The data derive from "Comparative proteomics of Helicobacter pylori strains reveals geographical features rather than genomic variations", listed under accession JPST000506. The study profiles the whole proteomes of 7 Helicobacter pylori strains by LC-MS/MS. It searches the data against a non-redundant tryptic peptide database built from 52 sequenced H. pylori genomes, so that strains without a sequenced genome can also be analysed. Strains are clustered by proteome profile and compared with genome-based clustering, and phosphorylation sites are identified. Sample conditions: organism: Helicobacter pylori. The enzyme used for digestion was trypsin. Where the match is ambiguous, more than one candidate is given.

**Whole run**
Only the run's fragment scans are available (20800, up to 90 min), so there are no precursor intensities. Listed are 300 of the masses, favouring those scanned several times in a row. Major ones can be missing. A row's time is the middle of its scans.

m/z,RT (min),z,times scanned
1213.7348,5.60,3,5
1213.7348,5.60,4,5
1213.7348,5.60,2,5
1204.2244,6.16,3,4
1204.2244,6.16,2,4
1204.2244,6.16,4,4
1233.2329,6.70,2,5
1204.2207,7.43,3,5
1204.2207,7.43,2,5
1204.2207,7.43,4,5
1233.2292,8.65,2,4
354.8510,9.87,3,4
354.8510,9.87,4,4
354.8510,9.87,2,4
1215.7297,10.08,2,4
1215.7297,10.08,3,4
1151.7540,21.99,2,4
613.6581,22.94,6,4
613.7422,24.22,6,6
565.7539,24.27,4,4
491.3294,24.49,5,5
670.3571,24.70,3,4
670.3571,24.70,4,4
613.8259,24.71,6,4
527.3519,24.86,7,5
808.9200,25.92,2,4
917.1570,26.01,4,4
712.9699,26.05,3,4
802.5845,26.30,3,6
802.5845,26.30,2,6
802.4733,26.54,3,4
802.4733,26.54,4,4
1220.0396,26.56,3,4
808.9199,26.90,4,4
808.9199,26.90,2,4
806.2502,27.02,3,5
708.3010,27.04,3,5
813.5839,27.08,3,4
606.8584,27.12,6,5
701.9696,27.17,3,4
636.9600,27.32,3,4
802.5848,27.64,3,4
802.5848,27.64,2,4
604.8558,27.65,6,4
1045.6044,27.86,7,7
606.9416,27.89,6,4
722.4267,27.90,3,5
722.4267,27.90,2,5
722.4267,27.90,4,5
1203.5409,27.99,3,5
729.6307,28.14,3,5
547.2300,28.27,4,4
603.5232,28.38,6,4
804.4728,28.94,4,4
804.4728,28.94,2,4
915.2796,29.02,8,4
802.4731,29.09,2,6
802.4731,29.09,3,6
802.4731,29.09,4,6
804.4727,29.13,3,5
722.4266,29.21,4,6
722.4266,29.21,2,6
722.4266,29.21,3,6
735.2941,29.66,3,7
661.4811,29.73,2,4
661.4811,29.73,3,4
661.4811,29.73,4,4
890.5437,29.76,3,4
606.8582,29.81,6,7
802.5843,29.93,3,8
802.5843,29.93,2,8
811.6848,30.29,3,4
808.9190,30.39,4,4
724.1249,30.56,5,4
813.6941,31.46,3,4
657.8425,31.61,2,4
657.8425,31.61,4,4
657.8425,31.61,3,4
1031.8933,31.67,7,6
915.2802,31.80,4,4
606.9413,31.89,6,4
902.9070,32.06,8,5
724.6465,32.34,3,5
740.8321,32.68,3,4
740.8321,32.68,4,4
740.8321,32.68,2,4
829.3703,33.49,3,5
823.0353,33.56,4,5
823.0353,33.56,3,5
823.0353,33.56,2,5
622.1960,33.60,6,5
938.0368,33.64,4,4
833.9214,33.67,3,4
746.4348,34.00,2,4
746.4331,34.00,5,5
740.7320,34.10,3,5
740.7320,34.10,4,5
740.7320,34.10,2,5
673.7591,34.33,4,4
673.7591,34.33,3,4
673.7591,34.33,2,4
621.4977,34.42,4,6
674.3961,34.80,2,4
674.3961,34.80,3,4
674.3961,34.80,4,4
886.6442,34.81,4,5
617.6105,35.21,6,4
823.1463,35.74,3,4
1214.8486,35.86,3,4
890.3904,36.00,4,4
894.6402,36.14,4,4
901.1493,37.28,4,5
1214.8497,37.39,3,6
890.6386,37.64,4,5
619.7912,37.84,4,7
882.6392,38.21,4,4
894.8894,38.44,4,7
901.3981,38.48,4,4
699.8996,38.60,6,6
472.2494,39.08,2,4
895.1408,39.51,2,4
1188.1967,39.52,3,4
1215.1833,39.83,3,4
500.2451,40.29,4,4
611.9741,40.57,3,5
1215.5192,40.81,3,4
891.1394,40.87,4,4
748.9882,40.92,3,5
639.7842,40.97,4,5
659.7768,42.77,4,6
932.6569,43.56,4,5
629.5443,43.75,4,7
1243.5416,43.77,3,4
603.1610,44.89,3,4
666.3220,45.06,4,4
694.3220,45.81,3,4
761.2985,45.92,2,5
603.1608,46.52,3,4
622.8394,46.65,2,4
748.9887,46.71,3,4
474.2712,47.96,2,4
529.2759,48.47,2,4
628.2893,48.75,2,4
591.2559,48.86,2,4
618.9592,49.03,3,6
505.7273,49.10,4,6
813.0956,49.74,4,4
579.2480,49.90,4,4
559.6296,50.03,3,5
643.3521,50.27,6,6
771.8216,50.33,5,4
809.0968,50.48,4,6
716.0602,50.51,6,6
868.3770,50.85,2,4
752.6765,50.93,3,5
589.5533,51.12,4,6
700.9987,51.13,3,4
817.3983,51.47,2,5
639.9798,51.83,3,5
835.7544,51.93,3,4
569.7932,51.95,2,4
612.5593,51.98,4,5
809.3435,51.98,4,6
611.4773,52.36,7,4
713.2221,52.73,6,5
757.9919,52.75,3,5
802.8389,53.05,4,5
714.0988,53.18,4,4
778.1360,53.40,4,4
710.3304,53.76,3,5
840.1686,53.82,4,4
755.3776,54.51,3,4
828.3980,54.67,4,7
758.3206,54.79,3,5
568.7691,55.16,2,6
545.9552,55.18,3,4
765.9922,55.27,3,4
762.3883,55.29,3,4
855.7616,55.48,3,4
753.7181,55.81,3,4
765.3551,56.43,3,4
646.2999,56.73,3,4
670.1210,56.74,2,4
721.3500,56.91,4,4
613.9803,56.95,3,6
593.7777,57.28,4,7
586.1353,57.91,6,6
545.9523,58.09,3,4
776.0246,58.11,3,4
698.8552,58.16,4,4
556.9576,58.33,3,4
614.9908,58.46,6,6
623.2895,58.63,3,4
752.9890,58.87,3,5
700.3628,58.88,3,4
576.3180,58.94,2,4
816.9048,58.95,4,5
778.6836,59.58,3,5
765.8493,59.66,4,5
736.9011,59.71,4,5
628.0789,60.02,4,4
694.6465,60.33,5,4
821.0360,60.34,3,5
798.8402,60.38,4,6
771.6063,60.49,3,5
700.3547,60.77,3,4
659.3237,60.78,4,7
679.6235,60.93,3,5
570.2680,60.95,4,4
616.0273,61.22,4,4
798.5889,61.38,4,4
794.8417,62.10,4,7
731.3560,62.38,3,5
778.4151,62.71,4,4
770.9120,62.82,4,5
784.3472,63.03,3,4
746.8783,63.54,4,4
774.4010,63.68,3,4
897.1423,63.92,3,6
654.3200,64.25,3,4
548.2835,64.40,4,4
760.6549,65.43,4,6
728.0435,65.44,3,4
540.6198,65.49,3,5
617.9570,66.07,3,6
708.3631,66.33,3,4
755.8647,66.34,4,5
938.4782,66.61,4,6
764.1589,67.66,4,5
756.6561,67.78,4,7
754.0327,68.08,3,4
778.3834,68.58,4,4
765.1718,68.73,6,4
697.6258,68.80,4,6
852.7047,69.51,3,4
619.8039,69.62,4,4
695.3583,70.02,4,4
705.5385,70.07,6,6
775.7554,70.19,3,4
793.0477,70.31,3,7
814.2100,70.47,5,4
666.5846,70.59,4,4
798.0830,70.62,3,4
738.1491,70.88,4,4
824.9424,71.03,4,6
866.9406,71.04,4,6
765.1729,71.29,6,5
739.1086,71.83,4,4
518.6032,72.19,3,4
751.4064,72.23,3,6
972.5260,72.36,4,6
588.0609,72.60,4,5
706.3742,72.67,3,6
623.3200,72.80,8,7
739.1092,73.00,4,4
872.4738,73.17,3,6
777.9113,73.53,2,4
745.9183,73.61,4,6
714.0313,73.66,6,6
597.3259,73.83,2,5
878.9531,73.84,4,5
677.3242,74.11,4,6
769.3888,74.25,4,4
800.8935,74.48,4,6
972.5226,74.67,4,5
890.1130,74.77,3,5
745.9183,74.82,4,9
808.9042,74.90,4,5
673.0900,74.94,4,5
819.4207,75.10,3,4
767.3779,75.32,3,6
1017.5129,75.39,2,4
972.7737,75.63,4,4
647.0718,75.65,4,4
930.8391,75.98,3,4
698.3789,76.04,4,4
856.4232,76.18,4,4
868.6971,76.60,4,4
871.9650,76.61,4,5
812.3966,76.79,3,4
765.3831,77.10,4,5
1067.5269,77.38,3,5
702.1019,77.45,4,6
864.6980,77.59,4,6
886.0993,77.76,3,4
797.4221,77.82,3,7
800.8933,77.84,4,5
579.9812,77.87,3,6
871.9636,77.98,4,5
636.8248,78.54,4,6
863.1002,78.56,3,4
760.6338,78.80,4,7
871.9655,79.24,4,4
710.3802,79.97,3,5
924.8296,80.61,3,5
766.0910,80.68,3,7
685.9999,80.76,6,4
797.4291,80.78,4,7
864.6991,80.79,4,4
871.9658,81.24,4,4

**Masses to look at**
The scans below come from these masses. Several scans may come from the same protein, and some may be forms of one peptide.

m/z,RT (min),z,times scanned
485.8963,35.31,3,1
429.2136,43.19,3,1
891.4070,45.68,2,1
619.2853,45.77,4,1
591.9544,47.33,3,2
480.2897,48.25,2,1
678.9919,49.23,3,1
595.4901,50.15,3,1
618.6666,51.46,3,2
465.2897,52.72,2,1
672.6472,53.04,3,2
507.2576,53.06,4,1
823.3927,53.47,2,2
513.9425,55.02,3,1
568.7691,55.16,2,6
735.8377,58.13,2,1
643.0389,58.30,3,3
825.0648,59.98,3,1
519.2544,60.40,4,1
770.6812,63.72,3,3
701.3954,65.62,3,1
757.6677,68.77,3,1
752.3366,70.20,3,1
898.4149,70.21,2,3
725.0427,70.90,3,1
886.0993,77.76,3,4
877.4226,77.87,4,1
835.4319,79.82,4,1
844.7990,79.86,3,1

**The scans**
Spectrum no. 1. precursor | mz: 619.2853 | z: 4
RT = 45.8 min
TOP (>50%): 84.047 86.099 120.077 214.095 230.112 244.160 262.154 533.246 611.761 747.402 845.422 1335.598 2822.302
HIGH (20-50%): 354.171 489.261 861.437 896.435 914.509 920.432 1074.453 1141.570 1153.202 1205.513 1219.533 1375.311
Peaks accounted for: y2 +SR 262.154 | y11++ 611.761 | y12 +I 1335.598 | imm. L/I 86.099
Match: KINNDEFFMIGDNRDNSSDSR 40% / another sequence or form 60%
Protein: Signal peptidase I (lepB, A0A7K1P0H8), if the peptide is right

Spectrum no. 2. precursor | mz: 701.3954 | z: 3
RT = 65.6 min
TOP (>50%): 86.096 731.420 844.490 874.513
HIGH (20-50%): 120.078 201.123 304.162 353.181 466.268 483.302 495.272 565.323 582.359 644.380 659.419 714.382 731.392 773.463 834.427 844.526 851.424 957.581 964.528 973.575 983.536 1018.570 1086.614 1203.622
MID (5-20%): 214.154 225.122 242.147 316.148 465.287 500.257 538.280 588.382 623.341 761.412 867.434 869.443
Peaks accounted for: y5 588.382 | y6 +A 659.419 | y7 +N 773.463 | y8 +T 874.513 | y9 +V 973.575 | b2 +QI 242.147 | b4 +QL 483.302 | b5 +V 582.359 | b8 +GDD 869.443 | b2-NH3 225.122 | b3-NH3 353.181 | b4-H2O 465.287 | b4-NH3 466.268 | b8-H2O 851.424 | b9-H2O 964.528 | a2 214.154 | imm. L/I 86.096
Match: QIQLVGDDLFVTNASLLQK 50% / QIQLVGDDLFVTNASILQK 50%
The sequence fits with Ile and with Leu.
Protein: Enolase (eno, P48285)
Looks chimeric with: IMIHQPLGGAQGQASDIEIISNEILR [z=4] - b5 623.341 | y5 644.380 | y6 731.420 | y8 957.581 | b10 1018.570

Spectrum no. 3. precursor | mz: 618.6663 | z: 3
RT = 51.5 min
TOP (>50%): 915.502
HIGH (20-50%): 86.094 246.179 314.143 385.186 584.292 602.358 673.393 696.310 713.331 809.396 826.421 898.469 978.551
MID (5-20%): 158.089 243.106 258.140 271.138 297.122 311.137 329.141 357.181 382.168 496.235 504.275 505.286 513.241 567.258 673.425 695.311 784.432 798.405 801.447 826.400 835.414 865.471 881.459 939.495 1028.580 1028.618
Peaks accounted for: y2 +VK 246.179 | y5 +EQV 602.358 | y6 +A 673.393 | y7 +Q 801.447 | y8 +N 915.502 | y9 +L 1028.580 | b3 +NAQ 314.143 | b4 +A 385.186 | b5 +Q 513.241 | b6 +A 584.292 | b7 +E 713.331 | b8 +I 826.400 | b9 +L 939.495 | y7-NH3 784.432 | y8-NH3 898.469 | y15-NH3++ 826.421 | b3-NH3 297.122 | b6-NH3 567.258 | b7-H2O 695.311 | b7-NH3 696.310 | b8-NH3 809.396 | a2 158.089 | internal-EQV 357.181 | imm. L/I 86.094
Match: NAQAQAEILNQAEQVVK 99%
Protein: Adhesin-binding fucosylated histo-blood group antigen (babB, Q7WV97)

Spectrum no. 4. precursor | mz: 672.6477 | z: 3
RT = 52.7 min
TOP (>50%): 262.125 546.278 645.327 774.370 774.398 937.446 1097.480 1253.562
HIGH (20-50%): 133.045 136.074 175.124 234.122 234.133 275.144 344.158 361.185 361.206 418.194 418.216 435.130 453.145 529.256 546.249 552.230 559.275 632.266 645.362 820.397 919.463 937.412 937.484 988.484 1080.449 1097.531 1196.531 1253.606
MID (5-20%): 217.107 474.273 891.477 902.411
Peaks accounted for: y6 645.327 | y7 +E 774.370 | y8 +Y 937.446 | y9 +C[Carbamidomethyl] 1097.480 | y10 +V 1196.531 | y11 +G 1253.562 | b3 +NFV 361.185 | b8 820.397 | b9 +V 919.463 | y9-NH3 1080.449 | b3-NH3 344.158 | b6-H2O 632.266 | b9-NH3 902.411 | a2 234.122 | internal-C[Carbamidomethyl]YE 453.145 | imm. C(cam) 133.045 | imm. Y 136.074
Match: NFVSDSLGVC[Carbamidomethyl]YEVQGGER 90%
Protein: Adhesin-binding fucosylated histo-blood group antigen (babB, Q7WV97)

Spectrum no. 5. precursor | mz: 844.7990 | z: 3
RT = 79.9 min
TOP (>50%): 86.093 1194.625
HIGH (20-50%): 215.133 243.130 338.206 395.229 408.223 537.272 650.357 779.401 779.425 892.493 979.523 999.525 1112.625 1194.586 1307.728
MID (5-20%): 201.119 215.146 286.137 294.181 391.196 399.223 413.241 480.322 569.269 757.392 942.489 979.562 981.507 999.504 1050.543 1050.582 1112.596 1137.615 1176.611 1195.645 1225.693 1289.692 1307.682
Peaks accounted for: y2 +FK 294.181 | y3 +N 408.223 | y4 +E 537.272 | y5 +L 650.357 | y6 +E 779.401 | y7 +L 892.493 | y8 +S 979.523 | y9 +A 1050.543 | y11 +GS 1194.586 | y12 +I 1307.682 | b2 +EI 243.130 | b4 +LG 413.241 | b9 942.489 | b10 +G 999.504 | b11 +L 1112.596 | y3-NH3 391.196 | y11-H2O 1176.611 | y12-H2O 1289.692 | b3-H2O 338.206 | b4-H2O 395.229 | b10-H2O 981.507 | internal-LGID 399.223
Match: EILGIDSVDGLLIGSASLELENFK 99%
Protein: Triosephosphate isomerase (tpiA, A0A7K1NY68)

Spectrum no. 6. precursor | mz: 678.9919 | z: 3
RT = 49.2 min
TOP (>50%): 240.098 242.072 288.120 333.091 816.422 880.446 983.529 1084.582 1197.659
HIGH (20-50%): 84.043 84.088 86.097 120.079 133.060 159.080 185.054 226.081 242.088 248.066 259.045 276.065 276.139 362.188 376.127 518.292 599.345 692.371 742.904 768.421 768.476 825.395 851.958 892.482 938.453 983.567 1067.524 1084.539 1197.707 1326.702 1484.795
Peaks accounted for: y4 518.292 | y6 +HL 768.421 | y8 +SQ 983.529 | y9 +T 1084.582 | y10 +I 1197.659 | y10++ 599.345 | y11 +E 1326.702 | y12++ +G 692.371 | y13 +T 1484.795 | y13++ 742.904 | y14++ +F 816.422 | y15++ +A 851.958 | y16++ +G 880.446 | b2 +DC[Carbamidomethyl] 276.065 | b3 +G 333.091 | y9-NH3 1067.524 | a2 248.066 | internal-TG 159.080 | internal-GAF 276.139 | internal-TGE 288.120 | imm. L/I 86.097 | imm. F 120.079
Match: DC[Carbamidomethyl]GAFTGEITSQHLEELK 99%
Protein: Triosephosphate isomerase (tpiA, A0A7K1NY68)

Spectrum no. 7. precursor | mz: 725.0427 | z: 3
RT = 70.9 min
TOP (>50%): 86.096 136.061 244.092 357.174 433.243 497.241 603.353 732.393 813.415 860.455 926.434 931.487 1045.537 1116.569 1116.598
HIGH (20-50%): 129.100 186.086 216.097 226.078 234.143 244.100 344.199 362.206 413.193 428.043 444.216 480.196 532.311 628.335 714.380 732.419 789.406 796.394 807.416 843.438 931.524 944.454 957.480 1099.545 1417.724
Peaks accounted for: y2 +SK 234.143 | y3 +Q 362.206 | y4 +A 433.243 | y5 +V 532.311 | y6 +A 603.353 | y7 +E 732.393 | y8 +Q 860.455 | y9 +A 931.487 | y10 +N 1045.537 | y11 +A 1116.569 | y14 +GMI 1417.724 | b2 +NE 244.092 | b3 +I 357.174 | b4 +S 444.216 | b6 +AI 628.335 | b8 +QG 813.415 | b9 +M 944.454 | y3-H2O 344.199 | y7-H2O 714.380 | y8-NH3 843.438 | y11-NH3 1099.545 | b5-H2O 497.241 | b8-NH3 796.394 | b9-H2O 926.434 | a2 216.097 | imm. L/I 86.096
Match: NEISAIQGMIANAQEAVAQSK 99%
Protein: Adhesin-binding fucosylated histo-blood group antigen (babB, Q7WV97)

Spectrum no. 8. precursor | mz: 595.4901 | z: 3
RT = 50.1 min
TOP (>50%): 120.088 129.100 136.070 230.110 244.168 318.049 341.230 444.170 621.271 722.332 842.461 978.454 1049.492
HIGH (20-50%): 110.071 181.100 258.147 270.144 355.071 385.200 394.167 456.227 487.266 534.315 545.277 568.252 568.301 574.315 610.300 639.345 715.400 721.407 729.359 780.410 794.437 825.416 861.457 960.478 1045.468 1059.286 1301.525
Peaks accounted for: no assignments
Match: no reliable match

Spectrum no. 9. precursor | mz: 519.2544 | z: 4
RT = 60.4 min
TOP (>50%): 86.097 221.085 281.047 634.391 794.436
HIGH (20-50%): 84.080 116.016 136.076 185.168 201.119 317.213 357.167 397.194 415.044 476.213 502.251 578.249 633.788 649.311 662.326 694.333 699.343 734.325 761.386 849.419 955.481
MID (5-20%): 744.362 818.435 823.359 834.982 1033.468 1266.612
Peaks accounted for: y6 761.386 | y12++ 699.343 | b5 578.249 | y6-NH3 744.362 | imm. K-NH3 84.080 | imm. L/I 86.097 | imm. Y 136.076
Match: LGYEDVLEAEHGVEAWEK 90%
Protein: Chemotaxis protein CheY1 (cheY1, P71403)

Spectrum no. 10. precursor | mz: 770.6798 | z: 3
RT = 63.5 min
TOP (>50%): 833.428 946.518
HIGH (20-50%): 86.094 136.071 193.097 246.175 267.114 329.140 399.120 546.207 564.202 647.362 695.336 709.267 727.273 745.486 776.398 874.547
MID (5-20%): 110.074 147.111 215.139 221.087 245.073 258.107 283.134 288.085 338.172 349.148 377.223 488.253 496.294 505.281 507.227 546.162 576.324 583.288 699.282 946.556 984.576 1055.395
Peaks accounted for: y1 +K 147.111 | y3 +MV 377.223 | y4 +Q 505.281 | y5 +A 576.324 | y6 +A 647.362 | y7 +E 776.398 | y8 +G 833.428 | y9 +I 946.518 | b2 +ED 245.073 | b5 +DGF 564.202 | b6 +Y 727.273 | y4-NH3 488.253 | b4-H2O 399.120 | b10-H2O 1055.395 | internal-DDG 288.085 | imm. L/I 86.094
Match: EDDGFYMSAGYQIGEAAQMVK 99%
Protein: Adhesin-binding fucosylated histo-blood group antigen (babB, Q7WV97)

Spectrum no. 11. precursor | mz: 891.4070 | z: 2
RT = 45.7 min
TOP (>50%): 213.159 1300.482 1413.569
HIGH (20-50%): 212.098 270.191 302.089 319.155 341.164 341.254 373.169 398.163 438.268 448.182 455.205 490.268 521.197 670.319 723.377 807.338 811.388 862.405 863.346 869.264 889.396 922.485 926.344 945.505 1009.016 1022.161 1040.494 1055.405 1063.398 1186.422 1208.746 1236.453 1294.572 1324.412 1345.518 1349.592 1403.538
Peaks accounted for: y8 926.344 | y10 +ME 1186.422 | y11 +N 1300.482 | y12 +L 1413.569 | b2 +LV 213.159 | y3-H2O 373.169 | y4-NH3 521.197
Match: LVGVLNMEDESGM[Oxidation]DEK 90%
Protein: Inorganic pyrophosphatase (ppa, P56153)

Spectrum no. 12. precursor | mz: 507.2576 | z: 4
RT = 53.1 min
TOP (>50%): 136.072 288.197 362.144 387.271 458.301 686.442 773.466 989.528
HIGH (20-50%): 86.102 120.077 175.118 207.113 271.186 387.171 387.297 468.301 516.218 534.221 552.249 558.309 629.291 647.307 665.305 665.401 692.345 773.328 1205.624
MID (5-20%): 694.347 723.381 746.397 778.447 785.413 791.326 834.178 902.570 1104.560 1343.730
Peaks accounted for: y1 +R 175.118 | y3 +VI 387.271 | y4 +A 458.301 | y7 +SDL 773.466 | y9 +SE 989.528 | y10 +D 1104.560 | y11 +T 1205.624 | b6 665.305 | b5-H2O 534.221 | b6-H2O 647.307
Match: EYSATLVGTDSESDLAVIR 90%
Protein: HtrA (htrA, A0A5P6A7B6)

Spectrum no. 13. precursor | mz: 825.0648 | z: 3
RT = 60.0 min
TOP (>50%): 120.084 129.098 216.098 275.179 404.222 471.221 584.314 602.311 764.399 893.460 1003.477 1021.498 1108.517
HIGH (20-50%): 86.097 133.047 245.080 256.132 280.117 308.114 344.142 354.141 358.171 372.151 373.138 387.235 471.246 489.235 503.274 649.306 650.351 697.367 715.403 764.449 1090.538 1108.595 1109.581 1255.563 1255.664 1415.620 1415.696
Peaks accounted for: y5 503.274 | y6 +F 650.351 | y7 +N 764.399 | y9 +QE 1021.498 | y10 +S 1108.517 | y12 +C[Carbamidomethyl]F 1415.620 | b2 +SQ 216.098 | b5 +SSV 489.235 | b6 +I 602.311 | b7 +I 715.403 | y9-H2O 1003.477 | y10-H2O 1090.538 | b4-H2O 372.151 | b4-NH3 373.138 | b5-H2O 471.221 | b6-H2O 584.314 | internal-EDV 344.142 | internal-IIED 471.246 | imm. L/I 86.097 | imm. F 120.084
Match: SQSSVIIEDVC[Carbamidomethyl]FSQENFVEGAK 90%
Protein: a variant or close relative of D-lactate dehydrogenase (cytochrome) (HGK51_05840, A0ABD7CDB4)

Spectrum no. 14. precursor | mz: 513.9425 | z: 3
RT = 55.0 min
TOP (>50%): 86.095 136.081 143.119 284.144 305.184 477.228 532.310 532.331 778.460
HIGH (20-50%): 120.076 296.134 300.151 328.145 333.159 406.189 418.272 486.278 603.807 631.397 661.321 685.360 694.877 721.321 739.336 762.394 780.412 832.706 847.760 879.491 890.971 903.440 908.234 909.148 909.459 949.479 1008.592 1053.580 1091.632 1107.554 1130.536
Peaks accounted for: y3 +TGK 305.184 | y4 +L 418.272 | y5 +N 532.310 | y7 +FV 778.460 | y8 +T 879.491 | y12++ 685.360 | b6 661.321 | b8 +TF 909.459 | a2 143.119 | imm. L/I 86.095
Match: GIYPTETFVNLTGK 90%
Protein: Outer membrane beta-barrel protein HofC (BIZ48_07650, A0A1Q9JBT2)

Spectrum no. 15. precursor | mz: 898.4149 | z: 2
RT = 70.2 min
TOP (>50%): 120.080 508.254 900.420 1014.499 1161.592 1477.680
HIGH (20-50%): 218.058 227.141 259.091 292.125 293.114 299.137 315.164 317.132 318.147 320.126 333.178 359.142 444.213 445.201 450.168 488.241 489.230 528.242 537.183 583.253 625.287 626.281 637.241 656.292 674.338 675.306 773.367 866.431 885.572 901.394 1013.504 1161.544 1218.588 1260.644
Peaks accounted for: y3 +EGK 333.178 | y5 +YE 625.287 | y8 +GAF 900.420 | y9 +L 1013.504 | b3 +DGF 320.126 | b5 +GC[Carbamidomethyl] 537.183 | y3-H2O 315.164 | y4-H2O 444.213 | y4-NH3 445.201 | b4-H2O 359.142 | a3 292.125 | internal-GC[Carbamidomethyl]V 317.132 | imm. F 120.080
Match: DGFGC[Carbamidomethyl]VFLGAFYEEGK 90%
Protein: Beta-lactamase (hcpA, A5JG67)

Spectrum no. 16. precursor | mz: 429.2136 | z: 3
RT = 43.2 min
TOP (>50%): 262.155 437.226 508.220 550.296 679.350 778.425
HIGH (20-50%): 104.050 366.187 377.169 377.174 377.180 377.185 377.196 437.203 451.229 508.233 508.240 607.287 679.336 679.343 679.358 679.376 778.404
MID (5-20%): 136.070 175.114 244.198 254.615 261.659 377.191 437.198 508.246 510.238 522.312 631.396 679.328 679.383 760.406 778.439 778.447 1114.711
Peaks accounted for: y2 +SR 262.155 | y3 +D 377.180 | y4 +M 508.220 | y4++ 254.615 | y5 +V 607.287 | b5 550.296 | b6 +E 679.343 | b7 +V 778.404 | b7-H2O 760.406 | internal-HALE 451.229 | imm. M 104.050
Match: DIHALEVMDSR 99%
Protein: Enolase (eno, P48285)

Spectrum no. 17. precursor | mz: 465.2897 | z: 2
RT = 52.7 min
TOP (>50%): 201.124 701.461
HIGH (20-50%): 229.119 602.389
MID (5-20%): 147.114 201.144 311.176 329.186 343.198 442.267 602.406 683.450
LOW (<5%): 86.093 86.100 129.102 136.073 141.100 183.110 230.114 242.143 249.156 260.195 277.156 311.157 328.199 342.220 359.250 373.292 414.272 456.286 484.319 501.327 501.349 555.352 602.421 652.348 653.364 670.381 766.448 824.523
Peaks accounted for: y1 +K 147.114 | y2 +I 260.195 | y4 +QL 501.349 | y5 +T 602.389 | y6 +V 701.461 | b2 +DI 229.119 | b6 670.381 | y1-H2O 129.102 | y4-NH3 484.319 | y6-H2O 683.450 | y6-H2O++ 342.220 | b6-NH3 653.364 | b7-NH3 766.448 | a2 201.124 | precursor-H2O++ 456.286 | internal-TQ 230.114 | internal-VTQ 329.186 | internal-TQL 343.198 | internal-IVTQ 442.267
Match: DIVTQLIK 99%
Protein: HtrA (htrA, A0A5P6A7B6)

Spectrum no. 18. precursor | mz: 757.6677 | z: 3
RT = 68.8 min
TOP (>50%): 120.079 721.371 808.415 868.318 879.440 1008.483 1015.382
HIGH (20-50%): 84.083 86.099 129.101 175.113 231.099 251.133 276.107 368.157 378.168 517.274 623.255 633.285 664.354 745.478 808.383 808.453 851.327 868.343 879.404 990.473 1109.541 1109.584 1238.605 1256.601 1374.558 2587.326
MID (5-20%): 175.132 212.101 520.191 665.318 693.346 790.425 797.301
Peaks accounted for: y4 517.274 | y5 +F 664.354 | y6 +G 721.371 | y7 +S 808.383 | y8 +A 879.440 | y9 +E 1008.483 | y10 +T 1109.541 | y11 +F 1256.601 | b2 +M[Oxidation]Q 276.107 | b7 868.318 | b8 +F 1015.382 | y9-H2O 990.473 | y11-H2O 1238.605 | y12-H2O++ 693.346 | b11-H2O 1374.558 | internal-TE 231.099 | internal-FTE 378.168 | imm. L/I 86.099 | imm. F 120.079
Match: M[Oxidation]QENYDAFFTEASGFLNDR 99%
Protein: D-lactate dehydrogenase (cytochrome) (HGK51_05840, A0ABD7CDB4)

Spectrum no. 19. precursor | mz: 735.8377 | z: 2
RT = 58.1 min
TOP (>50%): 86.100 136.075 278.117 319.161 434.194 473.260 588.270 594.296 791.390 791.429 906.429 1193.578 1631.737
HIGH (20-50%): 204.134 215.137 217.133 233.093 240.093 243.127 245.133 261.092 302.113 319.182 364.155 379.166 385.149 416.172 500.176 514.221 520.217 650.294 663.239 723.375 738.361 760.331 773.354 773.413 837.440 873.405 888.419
Peaks accounted for: y2 +GK 204.134 | y3 +N[Deamidated] 319.161 | y4 +D 434.194 | y7 +PFL 791.390 | y8 +D 906.429 | y10 +TW 1193.578 | b2 +YN 278.117 | b3 +T 379.166 | y4-H2O 416.172 | y8-H2O 888.419 | y10-H2O++ 588.270 | b2-NH3 261.092 | b5-NH3 663.239 | internal-PF 245.133 | imm. L/I 86.100 | imm. Y 136.075
Match: YNTWDPFLDN[Deamidated]GK 99%
Protein: Outer membrane beta-barrel protein HofC (BIZ48_07650, A0A1Q9JBT2)

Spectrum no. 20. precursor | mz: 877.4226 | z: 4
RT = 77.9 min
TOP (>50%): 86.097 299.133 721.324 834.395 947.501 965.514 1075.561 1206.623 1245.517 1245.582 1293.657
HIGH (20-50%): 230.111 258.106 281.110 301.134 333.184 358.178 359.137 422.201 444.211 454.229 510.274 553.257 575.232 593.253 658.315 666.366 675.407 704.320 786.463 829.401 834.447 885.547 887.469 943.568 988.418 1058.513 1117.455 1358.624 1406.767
Peaks accounted for: y5 593.253 | y6 +Q 721.324 | y7 +I 834.395 | y8 +L 947.501 | y9 +Q 1075.561 | b8 988.418 | b9 +E 1117.455 | b10 +Q 1245.517 | b11 +L 1358.624 | y4-H2O 444.211 | y9-NH3 1058.513 | internal-GAE 258.106 | imm. L/I 86.097
Match: DNETFHLMEQLATQGAEANISMQLIQMEGEK 90%
Protein: a variant or close relative of Signal peptidase I (lepB, A0A7K1P0H8)

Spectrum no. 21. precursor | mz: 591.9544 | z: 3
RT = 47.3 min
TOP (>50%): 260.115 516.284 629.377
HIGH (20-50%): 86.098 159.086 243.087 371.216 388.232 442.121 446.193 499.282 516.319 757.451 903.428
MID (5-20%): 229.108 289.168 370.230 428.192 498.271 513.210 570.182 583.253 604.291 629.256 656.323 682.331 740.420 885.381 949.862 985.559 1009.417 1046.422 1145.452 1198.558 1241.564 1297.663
Peaks accounted for: y3 +VNR 388.232 | y4 +Q 516.284 | y5 +I 629.377 | b3 +VC[Carbamidomethyl]W 446.193 | b9 1145.452 | y10-NH3 1198.558 | y11-NH3++ 656.323 | imm. L/I 86.098
Match: VC[Carbamidomethyl]WLDDNNQIQVNR 90%
Protein: NADP-specific glutamate dehydrogenase (gdhA, P55990)

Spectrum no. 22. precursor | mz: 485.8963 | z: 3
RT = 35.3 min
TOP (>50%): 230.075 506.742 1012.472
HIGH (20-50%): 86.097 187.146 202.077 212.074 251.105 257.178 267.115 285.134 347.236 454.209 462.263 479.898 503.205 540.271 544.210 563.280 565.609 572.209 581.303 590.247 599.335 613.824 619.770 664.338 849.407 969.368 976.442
Peaks accounted for: y3 +SIK 347.236 | y4 +D 462.263 | y7 +SYH 849.407 | y8 +Y 1012.472 | y8++ 506.742 | y9++ +I 563.280 | b2 +DN 230.075 | y5-H2O 581.303 | b5-NH3 590.247 | precursor-H2O+++ 479.898 | imm. L/I 86.097
Match: DNTIYSYHDSIK 99%
Protein: a variant or close relative of HtrA (htrA, A0A5P6A7B6)

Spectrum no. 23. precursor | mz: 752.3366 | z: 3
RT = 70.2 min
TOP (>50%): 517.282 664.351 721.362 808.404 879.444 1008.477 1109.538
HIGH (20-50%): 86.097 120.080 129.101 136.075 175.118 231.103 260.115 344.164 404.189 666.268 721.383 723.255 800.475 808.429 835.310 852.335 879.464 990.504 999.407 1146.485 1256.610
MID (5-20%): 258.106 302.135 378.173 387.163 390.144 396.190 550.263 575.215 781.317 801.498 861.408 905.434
Against scan 18, the neutral mass is about 15.99 Da lighter. The peaks in common include scan 18's y4, y5, y6, y8, y9, y10 and y11. Shifted by that mass: that scan's b2 to 260.115, b7 to 852.335, b8 to 999.407.
Peaks accounted for: y1 +R 175.118 | y3 +ND 404.189 | y4 +L 517.282 | y5 +F 664.351 | y6 +G 721.362 | y7 +S 808.404 | y8 +A 879.444 | y9 +E 1008.477 | y10 +T 1109.538 | y11 +F 1256.610 | b2 +MQ 260.115 | b5 +ENY 666.268 | b7 +DA 852.335 | b8 +F 999.407 | b9 +F 1146.485 | y3-NH3 387.163 | y7-NH3++ 396.190 | y8-H2O 861.408 | b7-NH3 835.310 | internal-FTE 378.173 | imm. L/I 86.097 | imm. F 120.080 | imm. Y 136.075
Match: MQENYDAFFTEASGFLNDR 99%
Protein: D-lactate dehydrogenase (cytochrome) (HGK51_05840, A0ABD7CDB4)

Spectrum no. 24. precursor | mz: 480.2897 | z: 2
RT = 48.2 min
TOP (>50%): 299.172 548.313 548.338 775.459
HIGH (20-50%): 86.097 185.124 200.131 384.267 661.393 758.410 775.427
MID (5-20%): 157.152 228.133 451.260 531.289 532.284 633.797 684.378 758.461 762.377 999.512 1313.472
Peaks accounted for: y3 +LYR 451.260 | y4 +P 548.313 | y5 +L 661.393 | y6 +N 775.427 | b2 +AL 185.124 | b3 +N 299.172 | y4-NH3 531.289 | y6-NH3 758.410 | internal-LN 228.133 | imm. L/I 86.097
Match: ALNLPLYR 99%
Protein: Enolase (eno, P48285)

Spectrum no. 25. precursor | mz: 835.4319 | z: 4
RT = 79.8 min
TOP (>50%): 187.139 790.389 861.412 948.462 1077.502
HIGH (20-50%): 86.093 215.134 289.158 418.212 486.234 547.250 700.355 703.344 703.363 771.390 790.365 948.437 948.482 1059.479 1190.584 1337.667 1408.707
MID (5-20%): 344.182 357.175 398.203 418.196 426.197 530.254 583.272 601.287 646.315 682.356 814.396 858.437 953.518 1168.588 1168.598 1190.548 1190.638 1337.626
Peaks accounted for: y3 +GGR 289.158 | y4 +E 418.212 | y5 +E 547.250 | y6 +V 646.315 | y7 +G 703.344 | y8 +S 790.365 | y9 +A 861.412 | y10 +S 948.437 | y12 +IE 1190.548 | y13 +F 1337.626 | b3 +TLE 344.182 | b5 +AD 530.254 | b6 +A 601.287 | b7 +V 700.355 | b8 +A 771.390 | b9 +S 858.437 | y11-H2O 1059.479 | b6-H2O 583.272 | b13-H2O 1168.588
Match: TLEADAVASLGSAVVGVSTTTAFIESASGVEEGGR 90%
Protein: NCS2 family permease (HK440_06505, A0AAE7APL2)

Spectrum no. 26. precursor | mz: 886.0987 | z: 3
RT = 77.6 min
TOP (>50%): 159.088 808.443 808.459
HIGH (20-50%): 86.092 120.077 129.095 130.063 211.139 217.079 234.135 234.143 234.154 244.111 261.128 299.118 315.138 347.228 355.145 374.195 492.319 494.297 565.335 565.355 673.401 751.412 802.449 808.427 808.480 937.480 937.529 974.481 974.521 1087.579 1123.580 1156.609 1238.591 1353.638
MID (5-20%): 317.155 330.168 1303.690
Peaks accounted for: y2 +SK 234.143 | y3 +L 347.228 | y4 +F 494.297 | y5 +A 565.335 | y6 +W 751.412 | y7 +G 808.443 | y8 +E 937.480 | y10 +DW 1238.591 | y11 +D 1353.638 | b2 +YP 261.128 | b6 673.401 | b7 +E 802.449 | b9 +DG 974.481 | b10 +L 1087.579 | b11-H2O 1156.609 | internal-GW 244.111 | internal-SIE 330.168
Match: YPIVSIEDGLSEDDWEGWAFLSK 99%
Protein: Enolase (eno, P48285)

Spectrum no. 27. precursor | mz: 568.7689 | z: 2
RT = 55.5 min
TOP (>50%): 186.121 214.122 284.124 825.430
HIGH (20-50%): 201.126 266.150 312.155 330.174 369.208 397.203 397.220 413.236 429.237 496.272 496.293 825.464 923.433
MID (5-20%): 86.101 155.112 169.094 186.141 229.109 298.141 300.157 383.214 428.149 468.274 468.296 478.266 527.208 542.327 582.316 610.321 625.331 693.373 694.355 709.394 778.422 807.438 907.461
Peaks accounted for: no assignments
Match: no reliable match

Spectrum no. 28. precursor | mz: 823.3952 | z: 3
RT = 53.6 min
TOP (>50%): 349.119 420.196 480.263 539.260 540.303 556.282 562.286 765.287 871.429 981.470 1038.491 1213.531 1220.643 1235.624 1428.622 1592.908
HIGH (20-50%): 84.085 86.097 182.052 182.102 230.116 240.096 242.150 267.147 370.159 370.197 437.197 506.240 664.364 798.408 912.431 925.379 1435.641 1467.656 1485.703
Peaks accounted for: y3 +WFK 480.263 | y9 1213.531 | y11 +SQ 1428.622 | b2 +IQ 242.150 | b5 +GEQ 556.282 | imm. L/I 86.097
Match: IQGEQISNIGSQDM[Oxidation]NEEVWFK 90%
Protein: Probable L-asparaginase (F7218_05365, A0A7K1P0Q2)

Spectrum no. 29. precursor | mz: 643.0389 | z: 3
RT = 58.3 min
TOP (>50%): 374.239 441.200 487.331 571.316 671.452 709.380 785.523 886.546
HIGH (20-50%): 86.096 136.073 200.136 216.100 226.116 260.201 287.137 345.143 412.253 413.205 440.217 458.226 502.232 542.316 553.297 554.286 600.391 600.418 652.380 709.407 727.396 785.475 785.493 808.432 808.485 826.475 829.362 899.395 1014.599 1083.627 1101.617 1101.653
Peaks accounted for: y2 +IK 260.201 | y3 +N 374.239 | y4 +I 487.331 | y5 +I 600.418 | y6 +A 671.452 | y7 +N 785.493 | y8 +T 886.546 | y9 +Q 1014.599 | y10 +S 1101.617 | b3 +QTD 345.143 | b4 +L 458.226 | b5 +I 571.316 | b7 +VG 727.396 | b8 +V 826.475 | y10-H2O 1083.627 | y10-H2O++ 542.316 | b4-H2O 440.217 | b4-NH3 441.200 | b5-H2O 553.297 | b5-NH3 554.286 | b6-H2O 652.380 | b7-H2O 709.380 | internal-SQ 216.100 | internal-TNA 287.137 | imm. L/I 86.096
Match: QTDLIVGVSQTNAIINIK 99%
Protein: a variant or close relative of 2-dehydro-3-deoxyphosphooctonate aldolase (kdsA, A0ABD7CB21)

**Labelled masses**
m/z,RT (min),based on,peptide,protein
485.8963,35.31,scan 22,DNTIYSYHDSIK,a variant or close relative of htrA
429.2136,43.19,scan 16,DIHALEVMDSR,eno
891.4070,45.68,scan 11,LVGVLNMEDESGM[Oxidation]DEK,ppa
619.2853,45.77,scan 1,KINNDEFFMIGDNRDNSSDSR (only a guess),"lepB, if the peptide is right"
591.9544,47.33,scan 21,VC[Carbamidomethyl]WLDDNNQIQVNR,gdhA
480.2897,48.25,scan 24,ALNLPLYR,eno
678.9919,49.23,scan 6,DC[Carbamidomethyl]GAFTGEITSQHLEELK,tpiA
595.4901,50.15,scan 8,not assigned,-
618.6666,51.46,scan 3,NAQAQAEILNQAEQVVK,babB
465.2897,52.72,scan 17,DIVTQLIK,htrA
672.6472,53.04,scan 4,NFVSDSLGVC[Carbamidomethyl]YEVQGGER,babB
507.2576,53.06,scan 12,EYSATLVGTDSESDLAVIR,htrA
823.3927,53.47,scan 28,IQGEQISNIGSQDM[Oxidation]NEEVWFK,Probable L-asparaginase (A0A7K1P0Q2)
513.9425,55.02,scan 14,GIYPTETFVNLTGK,Outer membrane beta-barrel protein HofC (A0A1Q9JBT2)
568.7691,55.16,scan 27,not assigned,-
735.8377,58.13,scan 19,YNTWDPFLDN[Deamidated]GK,Outer membrane beta-barrel protein HofC (A0A1Q9JBT2)
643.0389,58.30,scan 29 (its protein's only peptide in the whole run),QTDLIVGVSQTNAIINIK,a variant or close relative of kdsA (rests on one peptide)
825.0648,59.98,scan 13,SQSSVIIEDVC[Carbamidomethyl]FSQENFVEGAK,a variant or close relative of D-lactate dehydrogenase (cytochrome) (A0ABD7CDB4)
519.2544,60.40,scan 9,LGYEDVLEAEHGVEAWEK,cheY1
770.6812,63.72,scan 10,EDDGFYMSAGYQIGEAAQMVK,babB
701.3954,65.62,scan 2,QIQLVGDDLFVTNASLLQK (I or L uncertain),eno
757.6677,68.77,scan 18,M[Oxidation]QENYDAFFTEASGFLNDR,D-lactate dehydrogenase (cytochrome) (A0ABD7CDB4)
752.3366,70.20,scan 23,MQENYDAFFTEASGFLNDR,D-lactate dehydrogenase (cytochrome) (A0ABD7CDB4)
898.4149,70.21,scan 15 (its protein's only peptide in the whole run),DGFGC[Carbamidomethyl]VFLGAFYEEGK,hcpA (rests on one peptide)
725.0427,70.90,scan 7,NEISAIQGMIANAQEAVAQSK,babB
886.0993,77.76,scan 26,YPIVSIEDGLSEDDWEGWAFLSK,eno
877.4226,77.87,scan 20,DNETFHLMEQLATQGAEANISMQLIQMEGEK,a variant or close relative of lepB
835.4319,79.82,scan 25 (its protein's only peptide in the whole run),TLEADAVASLGSAVVGVSTTTAFIESASGVEEGGR,NCS2 family permease (A0AAE7APL2) (rests on one peptide)
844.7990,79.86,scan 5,EILGIDSVDGLLIGSASLELENFK,tpiA

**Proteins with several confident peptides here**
- Scans 2, 16, 24 and 26: 4 peptides of Enolase (eno, P48285). These scans cover residues 6-16, 125-132, 280-302 and 307-325 of its 426 residues.
- Scans 3, 4, 7 and 10: 4 peptides of Adhesin-binding fucosylated histo-blood group antigen (babB, Q7WV97). These scans cover residues 11-31, 290-310, 343-359 and 367-384 of its 694 residues.
- Scans 5 and 6: 2 peptides of Triosephosphate isomerase (tpiA, A0A7K1NY68). These scans cover residues 65-82 and 205-228 of its 234 residues.
- Scans 12, 17 and 22: 3 peptides of HtrA (htrA, A0A5P6A7B6) or of its close relatives.
- Scans 13, 18 and 23: 2 peptides of D-lactate dehydrogenase (cytochrome) (HGK51_05840, A0ABD7CDB4) or of its close relatives.
- Scans 14 and 19: 2 peptides of Outer membrane beta-barrel protein HofC (BIZ48_07650, A0A1Q9JBT2). These scans cover residues 56-69 and 325-336 of its 528 residues.